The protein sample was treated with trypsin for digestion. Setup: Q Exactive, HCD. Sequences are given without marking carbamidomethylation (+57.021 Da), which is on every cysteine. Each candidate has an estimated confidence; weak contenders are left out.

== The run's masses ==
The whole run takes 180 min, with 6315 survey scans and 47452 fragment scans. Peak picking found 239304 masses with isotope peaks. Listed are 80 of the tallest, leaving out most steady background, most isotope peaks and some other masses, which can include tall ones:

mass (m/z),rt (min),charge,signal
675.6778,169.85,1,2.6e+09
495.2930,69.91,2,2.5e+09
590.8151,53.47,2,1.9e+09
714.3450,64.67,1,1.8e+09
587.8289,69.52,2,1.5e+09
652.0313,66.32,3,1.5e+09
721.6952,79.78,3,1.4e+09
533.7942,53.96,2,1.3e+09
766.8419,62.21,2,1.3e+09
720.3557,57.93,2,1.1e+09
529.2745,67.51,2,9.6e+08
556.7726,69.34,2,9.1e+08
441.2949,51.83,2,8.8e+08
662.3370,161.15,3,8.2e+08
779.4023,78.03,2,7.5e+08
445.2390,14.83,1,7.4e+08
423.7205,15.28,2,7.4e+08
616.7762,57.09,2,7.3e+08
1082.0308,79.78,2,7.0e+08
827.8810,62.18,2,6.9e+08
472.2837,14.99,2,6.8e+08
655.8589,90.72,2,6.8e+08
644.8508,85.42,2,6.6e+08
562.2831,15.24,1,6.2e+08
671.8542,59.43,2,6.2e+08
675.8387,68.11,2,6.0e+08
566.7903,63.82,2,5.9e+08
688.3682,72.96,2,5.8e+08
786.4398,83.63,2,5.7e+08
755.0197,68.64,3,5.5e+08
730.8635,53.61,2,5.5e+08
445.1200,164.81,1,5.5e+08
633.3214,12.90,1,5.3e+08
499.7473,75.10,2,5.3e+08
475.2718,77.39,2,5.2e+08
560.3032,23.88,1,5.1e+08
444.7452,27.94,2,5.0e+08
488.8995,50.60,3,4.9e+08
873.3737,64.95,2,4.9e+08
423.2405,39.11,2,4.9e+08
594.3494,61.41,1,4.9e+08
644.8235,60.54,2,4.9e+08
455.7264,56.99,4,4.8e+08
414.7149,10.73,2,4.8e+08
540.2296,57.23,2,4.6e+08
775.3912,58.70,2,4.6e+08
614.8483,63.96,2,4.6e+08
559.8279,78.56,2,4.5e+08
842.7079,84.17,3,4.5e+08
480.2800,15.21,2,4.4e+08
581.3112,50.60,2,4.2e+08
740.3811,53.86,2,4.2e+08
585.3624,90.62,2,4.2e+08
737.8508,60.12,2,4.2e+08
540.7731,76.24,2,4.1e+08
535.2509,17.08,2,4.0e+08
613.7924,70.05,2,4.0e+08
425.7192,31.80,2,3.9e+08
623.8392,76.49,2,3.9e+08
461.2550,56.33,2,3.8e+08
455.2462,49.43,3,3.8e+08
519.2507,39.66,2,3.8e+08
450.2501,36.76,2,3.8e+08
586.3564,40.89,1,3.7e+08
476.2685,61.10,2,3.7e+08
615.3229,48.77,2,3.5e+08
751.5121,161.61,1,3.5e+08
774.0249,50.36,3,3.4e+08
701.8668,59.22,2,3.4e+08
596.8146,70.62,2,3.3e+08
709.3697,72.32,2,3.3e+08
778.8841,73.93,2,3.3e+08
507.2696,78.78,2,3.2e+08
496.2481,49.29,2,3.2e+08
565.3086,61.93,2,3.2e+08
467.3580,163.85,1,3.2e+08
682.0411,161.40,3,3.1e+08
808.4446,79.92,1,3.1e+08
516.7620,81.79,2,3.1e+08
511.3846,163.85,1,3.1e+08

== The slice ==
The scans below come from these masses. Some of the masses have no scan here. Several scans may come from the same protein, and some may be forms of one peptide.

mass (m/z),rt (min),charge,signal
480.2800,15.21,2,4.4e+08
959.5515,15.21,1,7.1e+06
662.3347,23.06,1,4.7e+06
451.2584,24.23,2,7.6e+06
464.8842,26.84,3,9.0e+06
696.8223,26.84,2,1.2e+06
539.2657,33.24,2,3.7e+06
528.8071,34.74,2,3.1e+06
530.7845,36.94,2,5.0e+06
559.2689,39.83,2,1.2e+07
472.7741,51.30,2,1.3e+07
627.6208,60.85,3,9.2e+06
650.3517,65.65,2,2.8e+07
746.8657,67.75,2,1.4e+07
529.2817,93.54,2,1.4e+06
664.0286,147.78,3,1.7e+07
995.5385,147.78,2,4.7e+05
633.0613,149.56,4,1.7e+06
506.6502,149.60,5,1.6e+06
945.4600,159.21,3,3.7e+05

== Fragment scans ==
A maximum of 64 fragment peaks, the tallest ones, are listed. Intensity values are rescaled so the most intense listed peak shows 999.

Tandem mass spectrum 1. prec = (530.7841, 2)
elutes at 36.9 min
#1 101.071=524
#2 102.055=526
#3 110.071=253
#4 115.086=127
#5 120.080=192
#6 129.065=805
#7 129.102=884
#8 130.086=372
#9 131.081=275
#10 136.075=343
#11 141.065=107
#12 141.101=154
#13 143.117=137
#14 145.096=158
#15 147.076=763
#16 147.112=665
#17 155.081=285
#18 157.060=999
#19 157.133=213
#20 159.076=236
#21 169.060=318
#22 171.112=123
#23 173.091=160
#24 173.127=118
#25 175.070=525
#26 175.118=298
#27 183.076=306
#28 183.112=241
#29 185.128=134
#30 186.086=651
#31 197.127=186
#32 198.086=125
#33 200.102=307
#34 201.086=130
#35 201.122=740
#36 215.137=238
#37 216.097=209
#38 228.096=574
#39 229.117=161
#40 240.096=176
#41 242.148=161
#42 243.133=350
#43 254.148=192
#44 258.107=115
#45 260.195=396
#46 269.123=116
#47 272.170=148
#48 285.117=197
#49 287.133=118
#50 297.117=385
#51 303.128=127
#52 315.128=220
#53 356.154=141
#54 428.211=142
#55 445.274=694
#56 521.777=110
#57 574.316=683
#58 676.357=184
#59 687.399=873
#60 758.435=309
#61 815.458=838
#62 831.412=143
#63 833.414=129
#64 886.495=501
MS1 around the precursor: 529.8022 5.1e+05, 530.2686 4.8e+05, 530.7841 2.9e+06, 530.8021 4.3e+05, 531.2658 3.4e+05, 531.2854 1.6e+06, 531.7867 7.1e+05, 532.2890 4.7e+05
Sequences that fit:
- SSAGALEGQLK	0.99
Assigned peaks: {"157.060": "b2-H2O", "129.102": "y1-H2O", "687.399": "y6", "815.458": "y8", "129.065": "internal-AG", "147.076": "a2", "445.274": "y4", "574.316": "y5", "147.112": "y1", "186.086": "internal-GQ", "228.096": "b3-H2O", "102.055": "imm E", "175.070": "b2", "101.071": "imm Q", "886.495": "y9", "260.195": "y2", "297.117": "internal-EGQ-H2O", "130.086": "y1-NH3", "243.133": "internal-LE", "758.435": "y7", "200.102": "internal-AGA", "131.081": "internal-SA-CO", "215.137": "internal-LE-CO", "159.076": "internal-SA", "315.128": "internal-EGQ", "157.133": "internal-AL-CO", "216.097": "internal-SAG", "285.117": "b4-H2O", "242.148": "internal-QL", "428.211": "internal-LEGQ", "356.154": "b5-H2O", "185.128": "internal-AL", "303.128": "b4", "198.086": "internal-SAG-H2O", "287.133": "internal-SAGA", "521.777": "precursor-H2O++", "141.065": "internal-SA-H2O"}

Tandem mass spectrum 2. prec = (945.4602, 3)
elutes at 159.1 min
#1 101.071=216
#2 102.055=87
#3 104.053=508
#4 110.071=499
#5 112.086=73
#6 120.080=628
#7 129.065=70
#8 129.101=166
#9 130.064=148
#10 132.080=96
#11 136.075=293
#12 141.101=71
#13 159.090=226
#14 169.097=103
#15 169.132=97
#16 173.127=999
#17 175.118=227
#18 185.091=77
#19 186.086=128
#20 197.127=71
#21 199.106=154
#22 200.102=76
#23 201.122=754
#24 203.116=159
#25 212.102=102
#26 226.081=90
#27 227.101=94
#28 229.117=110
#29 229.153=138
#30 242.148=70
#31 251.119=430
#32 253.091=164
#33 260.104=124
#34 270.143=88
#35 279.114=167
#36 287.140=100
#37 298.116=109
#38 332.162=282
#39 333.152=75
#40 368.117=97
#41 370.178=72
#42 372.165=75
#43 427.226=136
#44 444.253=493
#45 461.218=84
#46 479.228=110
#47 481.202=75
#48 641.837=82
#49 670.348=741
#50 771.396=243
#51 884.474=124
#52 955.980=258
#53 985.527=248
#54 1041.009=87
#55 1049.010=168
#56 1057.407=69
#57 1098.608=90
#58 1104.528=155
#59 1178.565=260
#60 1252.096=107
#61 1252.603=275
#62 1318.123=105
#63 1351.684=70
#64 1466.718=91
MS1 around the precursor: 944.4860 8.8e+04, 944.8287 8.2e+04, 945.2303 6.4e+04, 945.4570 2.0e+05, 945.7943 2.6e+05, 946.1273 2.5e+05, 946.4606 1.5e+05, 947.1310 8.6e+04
Sequences that fit:
- ALM(+15.99)FMQWGQFLDHDITLTPEPATR	0.90
Assigned peaks: {"201.122": "internal-LD-CO", "670.348": "y6", "120.080": "imm F", "104.053": "imm M", "110.071": "imm H", "444.253": "y4", "251.119": "internal-FM-CO", "332.162": "b3", "1252.603": "y21++ M+1", "1178.565": "y20++", "955.980": "y17++", "985.527": "y9", "771.396": "y7", "175.118": "y1", "159.090": "imm W", "101.071": "imm Q", "1049.010": "y18++", "279.114": "internal-FM", "253.091": "internal-DH", "1104.528": "y19-NH3++", "199.106": "internal-TP", "427.226": "y4-NH3", "186.086": "internal-GQ", "260.104": "internal-MQ", "884.474": "y8", "479.228": "b4", "229.117": "internal-LD", "1252.096": "y21++", "169.097": "internal-PA", "368.117": "internal-DHD", "227.101": "internal-PE", "1098.608": "y10", "270.143": "internal-PAT", "102.055": "imm E", "461.218": "b4-H2O", "481.202": "internal-LDHD", "372.165": "internal-QWG", "333.152": "internal-GQF", "112.086": "imm R-NH3", "141.101": "internal-PA-CO"}

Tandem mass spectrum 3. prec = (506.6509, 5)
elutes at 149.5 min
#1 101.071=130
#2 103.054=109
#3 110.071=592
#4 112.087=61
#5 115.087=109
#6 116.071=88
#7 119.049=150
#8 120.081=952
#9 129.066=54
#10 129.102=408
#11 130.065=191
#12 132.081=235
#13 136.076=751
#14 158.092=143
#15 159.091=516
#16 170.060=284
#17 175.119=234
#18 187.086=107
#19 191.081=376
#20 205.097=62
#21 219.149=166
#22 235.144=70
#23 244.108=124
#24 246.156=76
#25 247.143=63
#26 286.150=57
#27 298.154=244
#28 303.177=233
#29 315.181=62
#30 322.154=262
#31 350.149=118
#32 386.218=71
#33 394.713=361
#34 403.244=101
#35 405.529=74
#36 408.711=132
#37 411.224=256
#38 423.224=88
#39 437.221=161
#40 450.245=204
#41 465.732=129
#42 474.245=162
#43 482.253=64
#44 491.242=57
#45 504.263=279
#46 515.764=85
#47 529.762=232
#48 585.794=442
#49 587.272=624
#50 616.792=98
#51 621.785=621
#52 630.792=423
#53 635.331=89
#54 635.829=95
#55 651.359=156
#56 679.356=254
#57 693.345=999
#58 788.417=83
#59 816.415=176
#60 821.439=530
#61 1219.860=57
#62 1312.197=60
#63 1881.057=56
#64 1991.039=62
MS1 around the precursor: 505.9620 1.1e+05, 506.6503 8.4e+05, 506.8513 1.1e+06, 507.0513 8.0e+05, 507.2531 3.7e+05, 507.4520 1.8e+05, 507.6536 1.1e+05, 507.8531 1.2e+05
Sequences that fit:
- FVRFEHGGQDSVYWKGWFGAR	0.99
Assigned peaks: {"693.345": "y6", "120.081": "imm F", "136.076": "imm Y", "587.272": "b10++", "621.785": "b11-H2O++", "110.071": "imm H", "821.439": "y7", "159.091": "imm W", "585.794": "y9++", "630.792": "b11++", "504.263": "y8++", "322.154": "internal-YW-CO", "411.224": "y7++", "679.356": "b5", "175.119": "y1", "303.177": "y3", "529.762": "b9++", "450.245": "y4", "816.415": "b6", "219.149": "a2", "437.221": "b7++", "651.359": "a5", "158.092": "y1-NH3", "408.711": "b6++", "101.071": "imm Q", "465.732": "b8++", "244.108": "internal-GW", "350.149": "internal-YW", "403.244": "b3", "635.829": "y10++ M+1", "635.331": "y10++", "788.417": "a6", "246.156": "y2", "386.218": "b3-NH3", "247.143": "b2", "205.097": "internal-FG", "315.181": "internal-WK", "112.087": "imm R-NH3", "286.150": "y3-NH3", "491.242": "y12+++", "129.066": "internal-GA"}

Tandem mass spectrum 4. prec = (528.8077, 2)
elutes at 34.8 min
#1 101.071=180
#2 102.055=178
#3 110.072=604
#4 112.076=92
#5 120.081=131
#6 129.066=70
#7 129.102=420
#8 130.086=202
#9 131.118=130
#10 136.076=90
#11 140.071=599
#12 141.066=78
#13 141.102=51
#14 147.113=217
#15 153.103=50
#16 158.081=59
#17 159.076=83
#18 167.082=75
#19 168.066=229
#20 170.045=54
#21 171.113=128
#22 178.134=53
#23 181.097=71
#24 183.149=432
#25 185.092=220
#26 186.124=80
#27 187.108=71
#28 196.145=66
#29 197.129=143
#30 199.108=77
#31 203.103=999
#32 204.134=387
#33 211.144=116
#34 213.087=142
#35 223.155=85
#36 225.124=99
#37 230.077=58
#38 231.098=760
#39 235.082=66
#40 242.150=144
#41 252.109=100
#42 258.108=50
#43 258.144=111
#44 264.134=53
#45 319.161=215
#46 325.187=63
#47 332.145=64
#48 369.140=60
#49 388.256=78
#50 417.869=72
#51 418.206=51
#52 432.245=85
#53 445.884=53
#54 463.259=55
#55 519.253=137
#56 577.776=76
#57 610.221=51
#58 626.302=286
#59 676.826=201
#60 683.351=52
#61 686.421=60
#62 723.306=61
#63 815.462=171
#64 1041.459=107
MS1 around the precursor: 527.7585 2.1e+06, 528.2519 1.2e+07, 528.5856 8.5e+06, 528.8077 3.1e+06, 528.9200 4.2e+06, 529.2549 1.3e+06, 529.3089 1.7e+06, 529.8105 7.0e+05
Sequences that fit:
- IQEGAAVLQK	0.70
Assigned peaks: {"129.102": "y1-H2O", "147.113": "y1", "130.086": "y1-NH3", "101.071": "imm Q", "102.055": "imm E", "815.462": "y8", "242.150": "b2", "258.144": "y2-NH3", "225.124": "b2-NH3", "388.256": "y3", "686.421": "y7", "463.259": "y9-H2O++"}
Apparently also in the isolation window: TETPLNDENHIDGK, 3+, precursor 528.25. Ions: y2 204.134, b2 231.098, y3 319.161, b3 332.145, y4 432.245, y6 683.351, y9 1041.459

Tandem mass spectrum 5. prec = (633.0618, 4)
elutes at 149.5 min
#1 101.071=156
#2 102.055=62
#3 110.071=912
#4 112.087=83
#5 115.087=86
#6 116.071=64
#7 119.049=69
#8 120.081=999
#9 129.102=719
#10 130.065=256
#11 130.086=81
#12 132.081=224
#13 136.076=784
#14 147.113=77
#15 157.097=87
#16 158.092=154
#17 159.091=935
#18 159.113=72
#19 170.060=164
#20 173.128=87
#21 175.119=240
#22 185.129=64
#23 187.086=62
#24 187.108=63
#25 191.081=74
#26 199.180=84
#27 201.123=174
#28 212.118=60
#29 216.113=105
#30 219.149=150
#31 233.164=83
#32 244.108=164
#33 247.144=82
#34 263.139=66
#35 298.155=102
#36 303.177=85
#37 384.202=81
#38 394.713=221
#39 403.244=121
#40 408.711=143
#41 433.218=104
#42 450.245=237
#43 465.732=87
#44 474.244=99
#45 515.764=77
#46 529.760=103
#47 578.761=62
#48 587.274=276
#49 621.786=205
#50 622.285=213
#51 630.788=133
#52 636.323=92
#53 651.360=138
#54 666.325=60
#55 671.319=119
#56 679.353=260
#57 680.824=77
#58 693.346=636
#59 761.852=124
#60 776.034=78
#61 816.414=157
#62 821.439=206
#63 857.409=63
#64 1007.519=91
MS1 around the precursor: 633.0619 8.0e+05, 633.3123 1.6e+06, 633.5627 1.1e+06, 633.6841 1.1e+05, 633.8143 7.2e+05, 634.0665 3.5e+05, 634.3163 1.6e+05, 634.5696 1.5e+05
The same neutral mass as scan 3, at another charge and at about the same time. The peaks in common include that scan's b9++, b10++, b11++, y1, y3, y4, y6 and y7.
Sequences that fit:
- FVRFEHGGQDSVYWKGWFGAR	0.99
Assigned peaks: {"120.081": "imm F", "159.091": "imm W", "110.071": "imm H", "136.076": "imm Y", "693.346": "y6", "587.274": "b10++", "679.353": "b5", "175.119": "y1", "450.245": "y4", "622.285": "b11-H2O++ M+1", "821.439": "y7", "621.786": "b11-H2O++", "244.108": "internal-GW", "816.414": "b6", "101.071": "imm Q", "158.092": "y1-NH3", "219.149": "a2", "408.711": "b6++", "651.360": "a5", "630.788": "b11++", "761.852": "b13++", "403.244": "b3", "671.319": "b12-H2O++", "216.113": "internal-GW-CO", "433.218": "y4-NH3", "529.760": "b9++", "636.323": "y5", "1007.519": "y8", "465.732": "b8++", "303.177": "y3", "112.087": "imm R-NH3", "247.144": "b2", "159.113": "internal-SV-CO", "263.139": "internal-VY", "857.409": "y15++", "187.108": "internal-SV", "578.761": "b10-NH3++", "102.055": "imm E"}

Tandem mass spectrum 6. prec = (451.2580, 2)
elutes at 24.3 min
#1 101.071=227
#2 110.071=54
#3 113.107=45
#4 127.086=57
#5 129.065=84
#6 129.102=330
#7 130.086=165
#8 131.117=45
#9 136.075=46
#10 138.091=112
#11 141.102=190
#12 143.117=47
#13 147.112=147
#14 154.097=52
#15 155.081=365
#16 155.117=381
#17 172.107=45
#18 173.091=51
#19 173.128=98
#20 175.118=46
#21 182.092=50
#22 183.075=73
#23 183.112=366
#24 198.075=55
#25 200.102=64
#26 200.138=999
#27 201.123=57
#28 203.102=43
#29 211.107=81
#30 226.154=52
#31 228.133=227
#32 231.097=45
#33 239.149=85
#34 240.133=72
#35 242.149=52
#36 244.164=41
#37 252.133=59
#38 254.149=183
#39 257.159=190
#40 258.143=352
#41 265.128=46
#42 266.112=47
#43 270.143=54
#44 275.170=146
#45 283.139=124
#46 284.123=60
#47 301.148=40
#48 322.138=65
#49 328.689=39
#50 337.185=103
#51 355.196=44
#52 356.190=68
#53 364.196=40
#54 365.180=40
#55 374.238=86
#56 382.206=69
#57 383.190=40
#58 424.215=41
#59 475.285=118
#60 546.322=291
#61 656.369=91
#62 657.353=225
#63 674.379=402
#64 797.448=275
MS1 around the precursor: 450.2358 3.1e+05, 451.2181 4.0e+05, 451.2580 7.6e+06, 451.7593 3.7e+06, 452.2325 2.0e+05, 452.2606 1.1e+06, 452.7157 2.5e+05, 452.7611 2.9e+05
Sequences that fit:
- NIQSALQK	0.95
Assigned peaks: {"200.138": "a2", "674.379": "y6", "258.143": "y2-NH3", "129.102": "y1-H2O", "546.322": "y5", "228.133": "b2", "101.071": "imm Q", "657.353": "y6-NH3", "257.159": "y2-H2O", "130.086": "y1-NH3", "147.112": "y1", "275.170": "y2", "656.369": "y6-H2O", "211.107": "b2-NH3", "356.190": "b3", "328.689": "y6-H2O++"}

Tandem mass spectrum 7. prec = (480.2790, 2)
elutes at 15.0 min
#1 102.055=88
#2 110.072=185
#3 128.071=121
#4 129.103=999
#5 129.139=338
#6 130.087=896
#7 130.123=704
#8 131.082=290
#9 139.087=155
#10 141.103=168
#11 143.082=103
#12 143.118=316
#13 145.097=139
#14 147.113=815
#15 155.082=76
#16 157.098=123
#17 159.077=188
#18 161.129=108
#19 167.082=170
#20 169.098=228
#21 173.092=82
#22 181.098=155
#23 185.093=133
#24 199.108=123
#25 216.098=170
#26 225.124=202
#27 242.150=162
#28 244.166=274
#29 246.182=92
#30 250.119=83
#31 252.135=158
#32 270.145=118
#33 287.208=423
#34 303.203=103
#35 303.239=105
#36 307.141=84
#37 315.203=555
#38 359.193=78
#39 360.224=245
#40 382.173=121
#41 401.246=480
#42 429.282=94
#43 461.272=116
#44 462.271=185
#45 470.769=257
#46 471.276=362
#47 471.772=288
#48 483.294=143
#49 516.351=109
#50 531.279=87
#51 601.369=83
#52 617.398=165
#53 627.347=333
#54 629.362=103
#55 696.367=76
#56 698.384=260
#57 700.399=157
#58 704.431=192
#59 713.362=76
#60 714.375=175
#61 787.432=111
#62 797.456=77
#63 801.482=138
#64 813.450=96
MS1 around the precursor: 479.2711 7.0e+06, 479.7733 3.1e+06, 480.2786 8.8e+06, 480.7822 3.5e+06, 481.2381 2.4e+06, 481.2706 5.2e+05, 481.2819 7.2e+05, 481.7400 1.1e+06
Sequences that fit:
- SATVQINVK	0.95
Assigned peaks: {"129.103": "y1-H2O", "130.087": "y1-NH3", "147.113": "y1", "401.246": "y7++", "471.276": "precursor-H2O++", "131.082": "a2", "471.772": "precursor-NH3++", "360.224": "y3", "159.077": "b2", "714.375": "b7", "801.482": "y7", "813.450": "b8", "246.182": "y2", "601.369": "y5", "359.193": "b4", "696.367": "b7-H2O"}

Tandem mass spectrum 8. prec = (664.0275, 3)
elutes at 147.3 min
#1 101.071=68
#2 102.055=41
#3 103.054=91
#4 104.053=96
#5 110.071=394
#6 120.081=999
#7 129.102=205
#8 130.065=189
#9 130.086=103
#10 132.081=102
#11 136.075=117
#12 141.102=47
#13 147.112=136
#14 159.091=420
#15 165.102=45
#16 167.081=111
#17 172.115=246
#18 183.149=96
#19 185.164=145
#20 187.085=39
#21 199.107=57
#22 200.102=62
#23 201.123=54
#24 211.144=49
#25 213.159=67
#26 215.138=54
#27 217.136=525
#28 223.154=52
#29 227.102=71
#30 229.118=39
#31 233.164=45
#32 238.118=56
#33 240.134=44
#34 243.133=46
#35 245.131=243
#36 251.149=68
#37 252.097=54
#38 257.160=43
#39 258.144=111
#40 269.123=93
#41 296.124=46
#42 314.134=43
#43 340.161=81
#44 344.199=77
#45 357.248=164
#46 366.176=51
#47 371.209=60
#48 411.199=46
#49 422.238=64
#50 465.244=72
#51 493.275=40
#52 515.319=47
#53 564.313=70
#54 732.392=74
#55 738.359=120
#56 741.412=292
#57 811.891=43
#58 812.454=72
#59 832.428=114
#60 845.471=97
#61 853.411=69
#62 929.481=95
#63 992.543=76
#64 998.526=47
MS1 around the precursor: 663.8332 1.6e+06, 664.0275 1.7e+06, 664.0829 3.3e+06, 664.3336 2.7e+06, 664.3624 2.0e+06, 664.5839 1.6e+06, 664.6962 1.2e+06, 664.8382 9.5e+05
Sequences that fit:
- KEDLVFIFWAPESAPLK	0.99
Assigned peaks: {"120.081": "imm F", "159.091": "imm W", "741.412": "y7", "129.102": "y1-H2O", "357.248": "y3", "147.112": "y1", "258.144": "b2", "130.086": "y1-NH3", "845.471": "b7", "992.543": "b8", "732.392": "b6", "812.454": "y8", "371.209": "y7++", "515.319": "y5", "998.526": "y9", "296.124": "internal-PES-H2O", "240.134": "b2-H2O", "314.134": "internal-PES", "102.055": "imm E"}

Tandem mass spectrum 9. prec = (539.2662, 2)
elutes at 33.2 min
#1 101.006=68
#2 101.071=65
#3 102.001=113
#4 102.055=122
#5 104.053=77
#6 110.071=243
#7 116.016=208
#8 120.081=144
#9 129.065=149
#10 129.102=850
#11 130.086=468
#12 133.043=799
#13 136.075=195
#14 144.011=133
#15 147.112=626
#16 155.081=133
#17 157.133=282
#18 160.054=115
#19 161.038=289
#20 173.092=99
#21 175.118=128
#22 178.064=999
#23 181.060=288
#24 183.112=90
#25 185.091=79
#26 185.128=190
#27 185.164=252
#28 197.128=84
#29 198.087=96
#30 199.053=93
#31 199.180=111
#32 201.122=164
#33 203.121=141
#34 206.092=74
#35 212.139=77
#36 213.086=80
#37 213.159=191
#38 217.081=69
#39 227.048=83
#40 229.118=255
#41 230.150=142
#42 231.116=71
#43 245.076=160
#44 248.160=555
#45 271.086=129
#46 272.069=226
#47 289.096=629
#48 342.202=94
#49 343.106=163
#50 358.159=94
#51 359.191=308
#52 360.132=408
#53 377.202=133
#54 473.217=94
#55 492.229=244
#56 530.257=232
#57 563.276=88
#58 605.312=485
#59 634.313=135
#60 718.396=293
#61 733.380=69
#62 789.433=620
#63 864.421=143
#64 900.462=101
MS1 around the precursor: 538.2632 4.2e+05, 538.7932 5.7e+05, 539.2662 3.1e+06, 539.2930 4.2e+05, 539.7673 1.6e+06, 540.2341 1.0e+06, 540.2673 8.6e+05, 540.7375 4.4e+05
Sequences that fit:
- CQAILDETK	0.99
Assigned peaks: {"129.102": "y1-H2O", "133.043": "a1", "289.096": "b2", "147.112": "y1", "789.433": "y7", "248.160": "y2", "605.312": "y5", "130.086": "y1-NH3", "360.132": "b3", "359.191": "y3-H2O", "718.396": "y6", "157.133": "internal-AI-CO", "229.118": "internal-LD", "492.229": "y4", "530.257": "precursor-H2O++", "272.069": "b2-NH3", "185.128": "internal-AI", "201.122": "internal-LD-CO", "343.106": "b3-NH3", "245.076": "internal-DE", "230.150": "y2-H2O", "377.202": "y3", "271.086": "b2-H2O", "102.055": "imm E", "900.462": "y8-NH3", "358.159": "internal-LDE", "473.217": "b4", "342.202": "internal-ILD", "217.081": "internal-DE-CO", "101.071": "imm Q"}

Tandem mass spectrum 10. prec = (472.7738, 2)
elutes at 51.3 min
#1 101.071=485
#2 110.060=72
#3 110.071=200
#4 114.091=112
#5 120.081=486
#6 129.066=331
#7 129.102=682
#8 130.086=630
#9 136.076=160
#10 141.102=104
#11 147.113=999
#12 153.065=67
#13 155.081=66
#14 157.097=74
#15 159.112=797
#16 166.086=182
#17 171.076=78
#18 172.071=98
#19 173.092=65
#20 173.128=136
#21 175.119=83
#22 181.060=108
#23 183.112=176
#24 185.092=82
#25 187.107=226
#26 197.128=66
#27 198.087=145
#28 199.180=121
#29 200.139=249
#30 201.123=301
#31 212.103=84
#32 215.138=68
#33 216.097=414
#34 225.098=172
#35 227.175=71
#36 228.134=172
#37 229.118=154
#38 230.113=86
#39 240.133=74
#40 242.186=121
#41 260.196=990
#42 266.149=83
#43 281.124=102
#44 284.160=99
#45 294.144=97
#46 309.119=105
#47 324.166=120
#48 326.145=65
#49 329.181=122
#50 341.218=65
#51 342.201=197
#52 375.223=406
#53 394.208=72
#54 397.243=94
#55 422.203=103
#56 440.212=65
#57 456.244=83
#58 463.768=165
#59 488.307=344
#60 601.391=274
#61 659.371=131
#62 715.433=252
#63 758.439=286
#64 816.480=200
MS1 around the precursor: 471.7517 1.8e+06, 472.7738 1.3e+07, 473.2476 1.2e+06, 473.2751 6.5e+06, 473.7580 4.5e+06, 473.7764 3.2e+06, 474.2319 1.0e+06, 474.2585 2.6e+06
Sequences that fit:
- TQNILLDK	0.65
- QTNILLDK	0.30
Assigned peaks, taking the likeliest candidate: {"147.113": "y1", "129.102": "y1-H2O", "130.086": "y1-NH3", "101.071": "imm Q", "375.223": "y3", "488.307": "y4", "601.391": "y5", "715.433": "y6", "342.201": "internal-LLD", "463.768": "precursor-H2O++", "230.113": "b2", "212.103": "b2-H2O", "341.218": "internal-NIL", "440.212": "b4-NH3", "326.145": "b3-H2O"}

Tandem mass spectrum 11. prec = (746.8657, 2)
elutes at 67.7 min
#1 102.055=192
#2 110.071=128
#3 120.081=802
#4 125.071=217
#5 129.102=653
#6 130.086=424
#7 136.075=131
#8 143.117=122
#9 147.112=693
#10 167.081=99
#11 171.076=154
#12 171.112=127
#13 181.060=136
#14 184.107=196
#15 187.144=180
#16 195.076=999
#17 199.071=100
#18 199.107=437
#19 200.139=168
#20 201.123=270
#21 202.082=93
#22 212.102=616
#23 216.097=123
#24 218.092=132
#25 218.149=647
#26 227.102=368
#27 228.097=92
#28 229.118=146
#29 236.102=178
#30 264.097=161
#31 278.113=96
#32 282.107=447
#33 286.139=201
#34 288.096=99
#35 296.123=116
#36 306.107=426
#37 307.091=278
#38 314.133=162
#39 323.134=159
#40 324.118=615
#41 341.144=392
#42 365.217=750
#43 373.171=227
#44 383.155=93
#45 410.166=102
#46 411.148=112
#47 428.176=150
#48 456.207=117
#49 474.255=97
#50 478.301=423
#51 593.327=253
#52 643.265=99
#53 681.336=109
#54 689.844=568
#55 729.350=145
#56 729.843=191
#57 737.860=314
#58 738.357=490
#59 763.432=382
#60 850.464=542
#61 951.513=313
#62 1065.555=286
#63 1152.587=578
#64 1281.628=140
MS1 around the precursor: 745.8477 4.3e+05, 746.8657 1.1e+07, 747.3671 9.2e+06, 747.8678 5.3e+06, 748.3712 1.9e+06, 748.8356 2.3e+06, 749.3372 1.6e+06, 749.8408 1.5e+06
Sequences that fit:
- NPESNTSGLDIFAK	0.99
Assigned peaks: {"195.076": "b2-NH3", "120.081": "imm F", "365.217": "y3", "147.112": "y1", "129.102": "y1-H2O", "218.149": "y2", "212.102": "b2", "324.118": "b3-NH3", "1152.587": "y11", "689.844": "y13++", "850.464": "y8", "738.357": "precursor-NH3++", "199.107": "internal-PE-CO", "130.086": "y1-NH3", "478.301": "y4", "341.144": "b3", "763.432": "y7", "227.102": "internal-PE", "737.860": "precursor-H2O++", "951.513": "y9", "1065.555": "y10", "201.123": "y2-NH3", "593.327": "y5", "373.171": "internal-SGLD", "286.139": "internal-GLD", "184.107": "a2", "102.055": "imm E", "200.139": "y2-H2O", "314.133": "internal-PES", "323.134": "b3-H2O", "428.176": "b4", "229.118": "internal-LD", "1281.628": "y12", "171.112": "internal-GL", "216.097": "internal-NT", "143.117": "internal-GL-CO", "296.123": "internal-PES-H2O", "411.148": "b4-NH3", "681.336": "y13-NH3++", "410.166": "b4-H2O", "643.265": "b6", "202.082": "internal-SN"}

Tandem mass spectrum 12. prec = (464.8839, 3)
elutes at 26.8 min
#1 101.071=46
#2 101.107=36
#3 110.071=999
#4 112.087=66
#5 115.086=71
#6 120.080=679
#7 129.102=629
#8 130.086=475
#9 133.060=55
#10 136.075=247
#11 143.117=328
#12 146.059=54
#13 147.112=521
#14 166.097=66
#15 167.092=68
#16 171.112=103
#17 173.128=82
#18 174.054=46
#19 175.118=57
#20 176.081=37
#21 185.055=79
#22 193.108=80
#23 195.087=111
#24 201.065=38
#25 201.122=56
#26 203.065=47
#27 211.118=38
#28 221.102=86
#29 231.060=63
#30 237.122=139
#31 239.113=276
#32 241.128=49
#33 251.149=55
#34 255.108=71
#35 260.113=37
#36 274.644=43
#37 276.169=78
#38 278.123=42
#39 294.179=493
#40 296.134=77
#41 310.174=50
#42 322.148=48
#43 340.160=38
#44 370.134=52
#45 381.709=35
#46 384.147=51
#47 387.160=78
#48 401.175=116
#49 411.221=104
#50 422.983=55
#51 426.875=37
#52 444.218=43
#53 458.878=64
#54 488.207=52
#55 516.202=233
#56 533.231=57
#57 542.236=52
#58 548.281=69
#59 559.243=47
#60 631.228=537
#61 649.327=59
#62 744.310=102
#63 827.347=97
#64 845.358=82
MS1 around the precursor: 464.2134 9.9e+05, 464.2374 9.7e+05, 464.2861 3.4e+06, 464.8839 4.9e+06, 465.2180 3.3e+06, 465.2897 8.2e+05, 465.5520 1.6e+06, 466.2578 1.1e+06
Sequences that fit:
- DDREDITHTYK	0.99
Assigned peaks: {"110.071": "imm H", "129.102": "y1-H2O", "631.228": "b5", "147.112": "y1", "130.086": "y1-NH3", "239.113": "internal-TH", "136.075": "imm Y", "516.202": "b4", "401.175": "internal-DRE", "411.221": "y3", "744.310": "b6", "827.347": "b7-H2O", "221.102": "internal-TH-H2O", "845.358": "b7", "387.160": "b3", "548.281": "y4", "112.087": "imm R-NH3", "458.878": "precursor-H2O+++", "231.060": "b2", "649.327": "y5", "533.231": "b9-H2O++", "370.134": "b3-NH3", "488.207": "a4", "542.236": "b9++", "310.174": "y2", "322.148": "internal-THT-H2O", "203.065": "a2", "274.644": "y4++", "211.118": "internal-TH-CO", "340.160": "internal-THT", "101.107": "imm K", "381.709": "y6++"}

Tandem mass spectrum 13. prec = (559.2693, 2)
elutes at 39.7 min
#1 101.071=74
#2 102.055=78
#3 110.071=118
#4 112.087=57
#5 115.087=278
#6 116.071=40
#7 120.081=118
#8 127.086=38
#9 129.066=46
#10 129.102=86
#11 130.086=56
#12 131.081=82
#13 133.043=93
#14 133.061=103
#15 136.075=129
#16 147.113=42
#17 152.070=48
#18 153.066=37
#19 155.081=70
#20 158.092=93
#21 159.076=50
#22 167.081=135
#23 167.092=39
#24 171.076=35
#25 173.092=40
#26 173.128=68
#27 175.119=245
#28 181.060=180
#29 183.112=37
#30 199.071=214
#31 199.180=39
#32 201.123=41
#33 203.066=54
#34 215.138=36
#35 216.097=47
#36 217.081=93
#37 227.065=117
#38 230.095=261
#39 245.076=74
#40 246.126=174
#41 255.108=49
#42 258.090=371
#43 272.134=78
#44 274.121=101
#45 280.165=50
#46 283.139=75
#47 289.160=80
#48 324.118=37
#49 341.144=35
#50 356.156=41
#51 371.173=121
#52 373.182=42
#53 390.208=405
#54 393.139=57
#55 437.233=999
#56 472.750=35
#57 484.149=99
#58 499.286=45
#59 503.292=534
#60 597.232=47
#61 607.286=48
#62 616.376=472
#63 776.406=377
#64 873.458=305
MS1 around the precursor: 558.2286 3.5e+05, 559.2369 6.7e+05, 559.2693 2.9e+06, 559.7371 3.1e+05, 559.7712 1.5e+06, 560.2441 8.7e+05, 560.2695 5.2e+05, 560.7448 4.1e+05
Sequences that fit:
- CDEPILTNR	0.98
Assigned peaks: {"503.292": "y4", "616.376": "y5", "390.208": "y3", "175.119": "y1", "484.149": "b4-H2O", "133.043": "a1", "158.092": "y1-NH3", "289.160": "y2", "102.055": "imm E", "272.134": "y2-NH3", "112.087": "imm R-NH3", "597.232": "b5-H2O", "373.182": "y3-NH3"}

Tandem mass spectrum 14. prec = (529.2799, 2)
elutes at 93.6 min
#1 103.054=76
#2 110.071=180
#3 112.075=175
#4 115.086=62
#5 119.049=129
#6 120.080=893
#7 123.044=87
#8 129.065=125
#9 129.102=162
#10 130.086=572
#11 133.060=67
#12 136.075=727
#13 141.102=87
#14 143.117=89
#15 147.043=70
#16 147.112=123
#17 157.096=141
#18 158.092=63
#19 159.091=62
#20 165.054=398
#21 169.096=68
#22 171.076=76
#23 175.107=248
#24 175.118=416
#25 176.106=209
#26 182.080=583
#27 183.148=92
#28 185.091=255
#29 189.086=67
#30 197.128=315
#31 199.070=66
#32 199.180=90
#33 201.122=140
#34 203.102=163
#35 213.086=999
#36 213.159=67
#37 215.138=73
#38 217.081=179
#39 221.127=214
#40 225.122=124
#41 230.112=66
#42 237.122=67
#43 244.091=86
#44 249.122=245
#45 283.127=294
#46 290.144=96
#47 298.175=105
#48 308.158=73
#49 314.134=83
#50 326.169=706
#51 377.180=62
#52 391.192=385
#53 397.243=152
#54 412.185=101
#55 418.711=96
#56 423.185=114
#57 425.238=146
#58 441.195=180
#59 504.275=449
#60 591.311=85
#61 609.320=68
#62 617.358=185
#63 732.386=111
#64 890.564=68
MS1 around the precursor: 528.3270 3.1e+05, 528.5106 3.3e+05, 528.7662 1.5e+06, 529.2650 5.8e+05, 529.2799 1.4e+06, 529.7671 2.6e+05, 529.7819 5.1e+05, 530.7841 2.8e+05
Sequences that fit:
- (-17.03)-QLSEIISER	0.80
Assigned peaks: {"504.275": "y4", "175.118": "y1", "391.192": "y3", "197.128": "a2", "617.358": "y5", "441.195": "b4", "225.122": "b2", "423.185": "b4-H2O", "158.092": "y1-NH3"}

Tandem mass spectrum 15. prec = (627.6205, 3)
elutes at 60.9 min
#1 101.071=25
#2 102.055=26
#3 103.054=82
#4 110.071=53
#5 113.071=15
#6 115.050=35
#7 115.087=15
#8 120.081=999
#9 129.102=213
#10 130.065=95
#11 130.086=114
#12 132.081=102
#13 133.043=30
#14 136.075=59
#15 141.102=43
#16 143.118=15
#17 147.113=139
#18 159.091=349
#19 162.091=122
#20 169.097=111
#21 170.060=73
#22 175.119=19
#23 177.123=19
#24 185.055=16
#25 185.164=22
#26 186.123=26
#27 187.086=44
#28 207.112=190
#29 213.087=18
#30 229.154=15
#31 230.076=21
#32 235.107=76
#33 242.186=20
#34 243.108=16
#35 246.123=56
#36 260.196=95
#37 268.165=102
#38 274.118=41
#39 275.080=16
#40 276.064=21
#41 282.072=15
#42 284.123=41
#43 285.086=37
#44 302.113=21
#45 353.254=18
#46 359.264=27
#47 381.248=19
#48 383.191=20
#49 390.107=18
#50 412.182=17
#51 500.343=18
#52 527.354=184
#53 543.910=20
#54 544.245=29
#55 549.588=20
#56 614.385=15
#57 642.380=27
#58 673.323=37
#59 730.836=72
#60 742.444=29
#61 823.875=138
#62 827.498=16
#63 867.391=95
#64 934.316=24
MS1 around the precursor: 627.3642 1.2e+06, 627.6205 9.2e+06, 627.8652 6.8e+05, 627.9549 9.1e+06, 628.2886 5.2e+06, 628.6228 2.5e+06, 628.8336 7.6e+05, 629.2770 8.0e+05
Sequences that fit:
- FSWDNCDEGKDPAVIK	0.99
Assigned peaks: {"120.081": "imm F", "159.091": "imm W", "129.102": "y1-H2O", "207.112": "a2", "527.354": "y5", "147.113": "y1", "823.875": "y14++", "130.086": "y1-NH3", "169.097": "internal-PA", "268.165": "internal-PAV", "867.391": "y15++", "260.196": "y2", "235.107": "b2", "730.836": "y13++", "246.123": "internal-SW-CO", "141.102": "internal-PA-CO", "284.123": "internal-DPA", "274.118": "internal-SW", "673.323": "y12++", "133.043": "imm C(cam)", "642.380": "y6", "359.264": "y3", "186.123": "internal-GK", "102.055": "imm E", "302.113": "internal-WD", "230.076": "internal-DN", "276.064": "internal-CD", "549.588": "y14+++", "242.186": "y2-H2O", "383.191": "internal-DPAV", "381.248": "internal-PAVI", "390.107": "internal-DNC", "213.087": "internal-DP", "275.080": "internal-NC", "827.498": "y8"}

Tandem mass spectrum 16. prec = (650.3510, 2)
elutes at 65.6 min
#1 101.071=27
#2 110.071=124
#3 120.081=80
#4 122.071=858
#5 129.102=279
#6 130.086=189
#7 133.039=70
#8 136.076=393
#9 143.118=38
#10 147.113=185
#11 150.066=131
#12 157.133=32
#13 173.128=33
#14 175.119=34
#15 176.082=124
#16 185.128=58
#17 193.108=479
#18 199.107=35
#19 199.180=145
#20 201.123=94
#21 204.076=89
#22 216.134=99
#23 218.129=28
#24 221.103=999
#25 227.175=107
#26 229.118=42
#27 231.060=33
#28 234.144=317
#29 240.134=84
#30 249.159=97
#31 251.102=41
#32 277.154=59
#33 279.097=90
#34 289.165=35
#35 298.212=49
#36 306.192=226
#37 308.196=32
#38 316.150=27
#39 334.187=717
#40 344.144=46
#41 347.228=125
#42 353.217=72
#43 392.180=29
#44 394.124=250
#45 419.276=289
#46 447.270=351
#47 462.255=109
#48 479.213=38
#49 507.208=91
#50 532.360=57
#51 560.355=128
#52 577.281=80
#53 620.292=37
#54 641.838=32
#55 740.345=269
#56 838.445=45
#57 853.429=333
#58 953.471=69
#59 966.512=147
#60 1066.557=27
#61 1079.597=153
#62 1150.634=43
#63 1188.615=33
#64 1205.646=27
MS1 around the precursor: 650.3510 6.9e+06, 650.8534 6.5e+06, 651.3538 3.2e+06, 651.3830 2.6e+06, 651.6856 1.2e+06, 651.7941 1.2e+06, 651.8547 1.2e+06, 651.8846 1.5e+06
Sequences that fit:
- AIPAQNSRDLSK	0.50
Assigned peaks: {"234.144": "y2", "129.102": "y1-H2O", "130.086": "y1-NH3", "147.113": "y1", "347.228": "y3", "462.255": "y4", "216.134": "y2-H2O", "353.217": "b4", "953.471": "b9", "185.128": "b2", "838.445": "b8", "157.133": "a2", "641.838": "precursor-NH3++", "1066.557": "b10", "101.071": "imm Q"}

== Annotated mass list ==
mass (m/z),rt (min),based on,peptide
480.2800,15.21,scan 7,SATVQINVK
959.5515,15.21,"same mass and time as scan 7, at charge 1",SATVQINVK
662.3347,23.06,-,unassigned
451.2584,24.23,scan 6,NIQSALQK
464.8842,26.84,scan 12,DDREDITHTYK
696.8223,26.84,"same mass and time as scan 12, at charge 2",DDREDITHTYK
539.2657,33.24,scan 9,CQAILDETK
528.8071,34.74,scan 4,IQEGAAVLQK (uncertain)
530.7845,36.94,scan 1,SSAGALEGQLK
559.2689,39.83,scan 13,CDEPILTNR
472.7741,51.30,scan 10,TQNILLDK (uncertain)
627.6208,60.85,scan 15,FSWDNCDEGKDPAVIK
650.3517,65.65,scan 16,AIPAQNSRDLSK (uncertain)
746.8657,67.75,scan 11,NPESNTSGLDIFAK
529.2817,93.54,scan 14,(-17.03)-QLSEIISER (uncertain)
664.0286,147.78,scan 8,KEDLVFIFWAPESAPLK
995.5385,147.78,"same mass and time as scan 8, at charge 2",KEDLVFIFWAPESAPLK
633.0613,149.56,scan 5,FVRFEHGGQDSVYWKGWFGAR
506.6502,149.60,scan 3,FVRFEHGGQDSVYWKGWFGAR
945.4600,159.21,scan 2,ALM(+15.99)FMQWGQFLDHDITLTPEPATR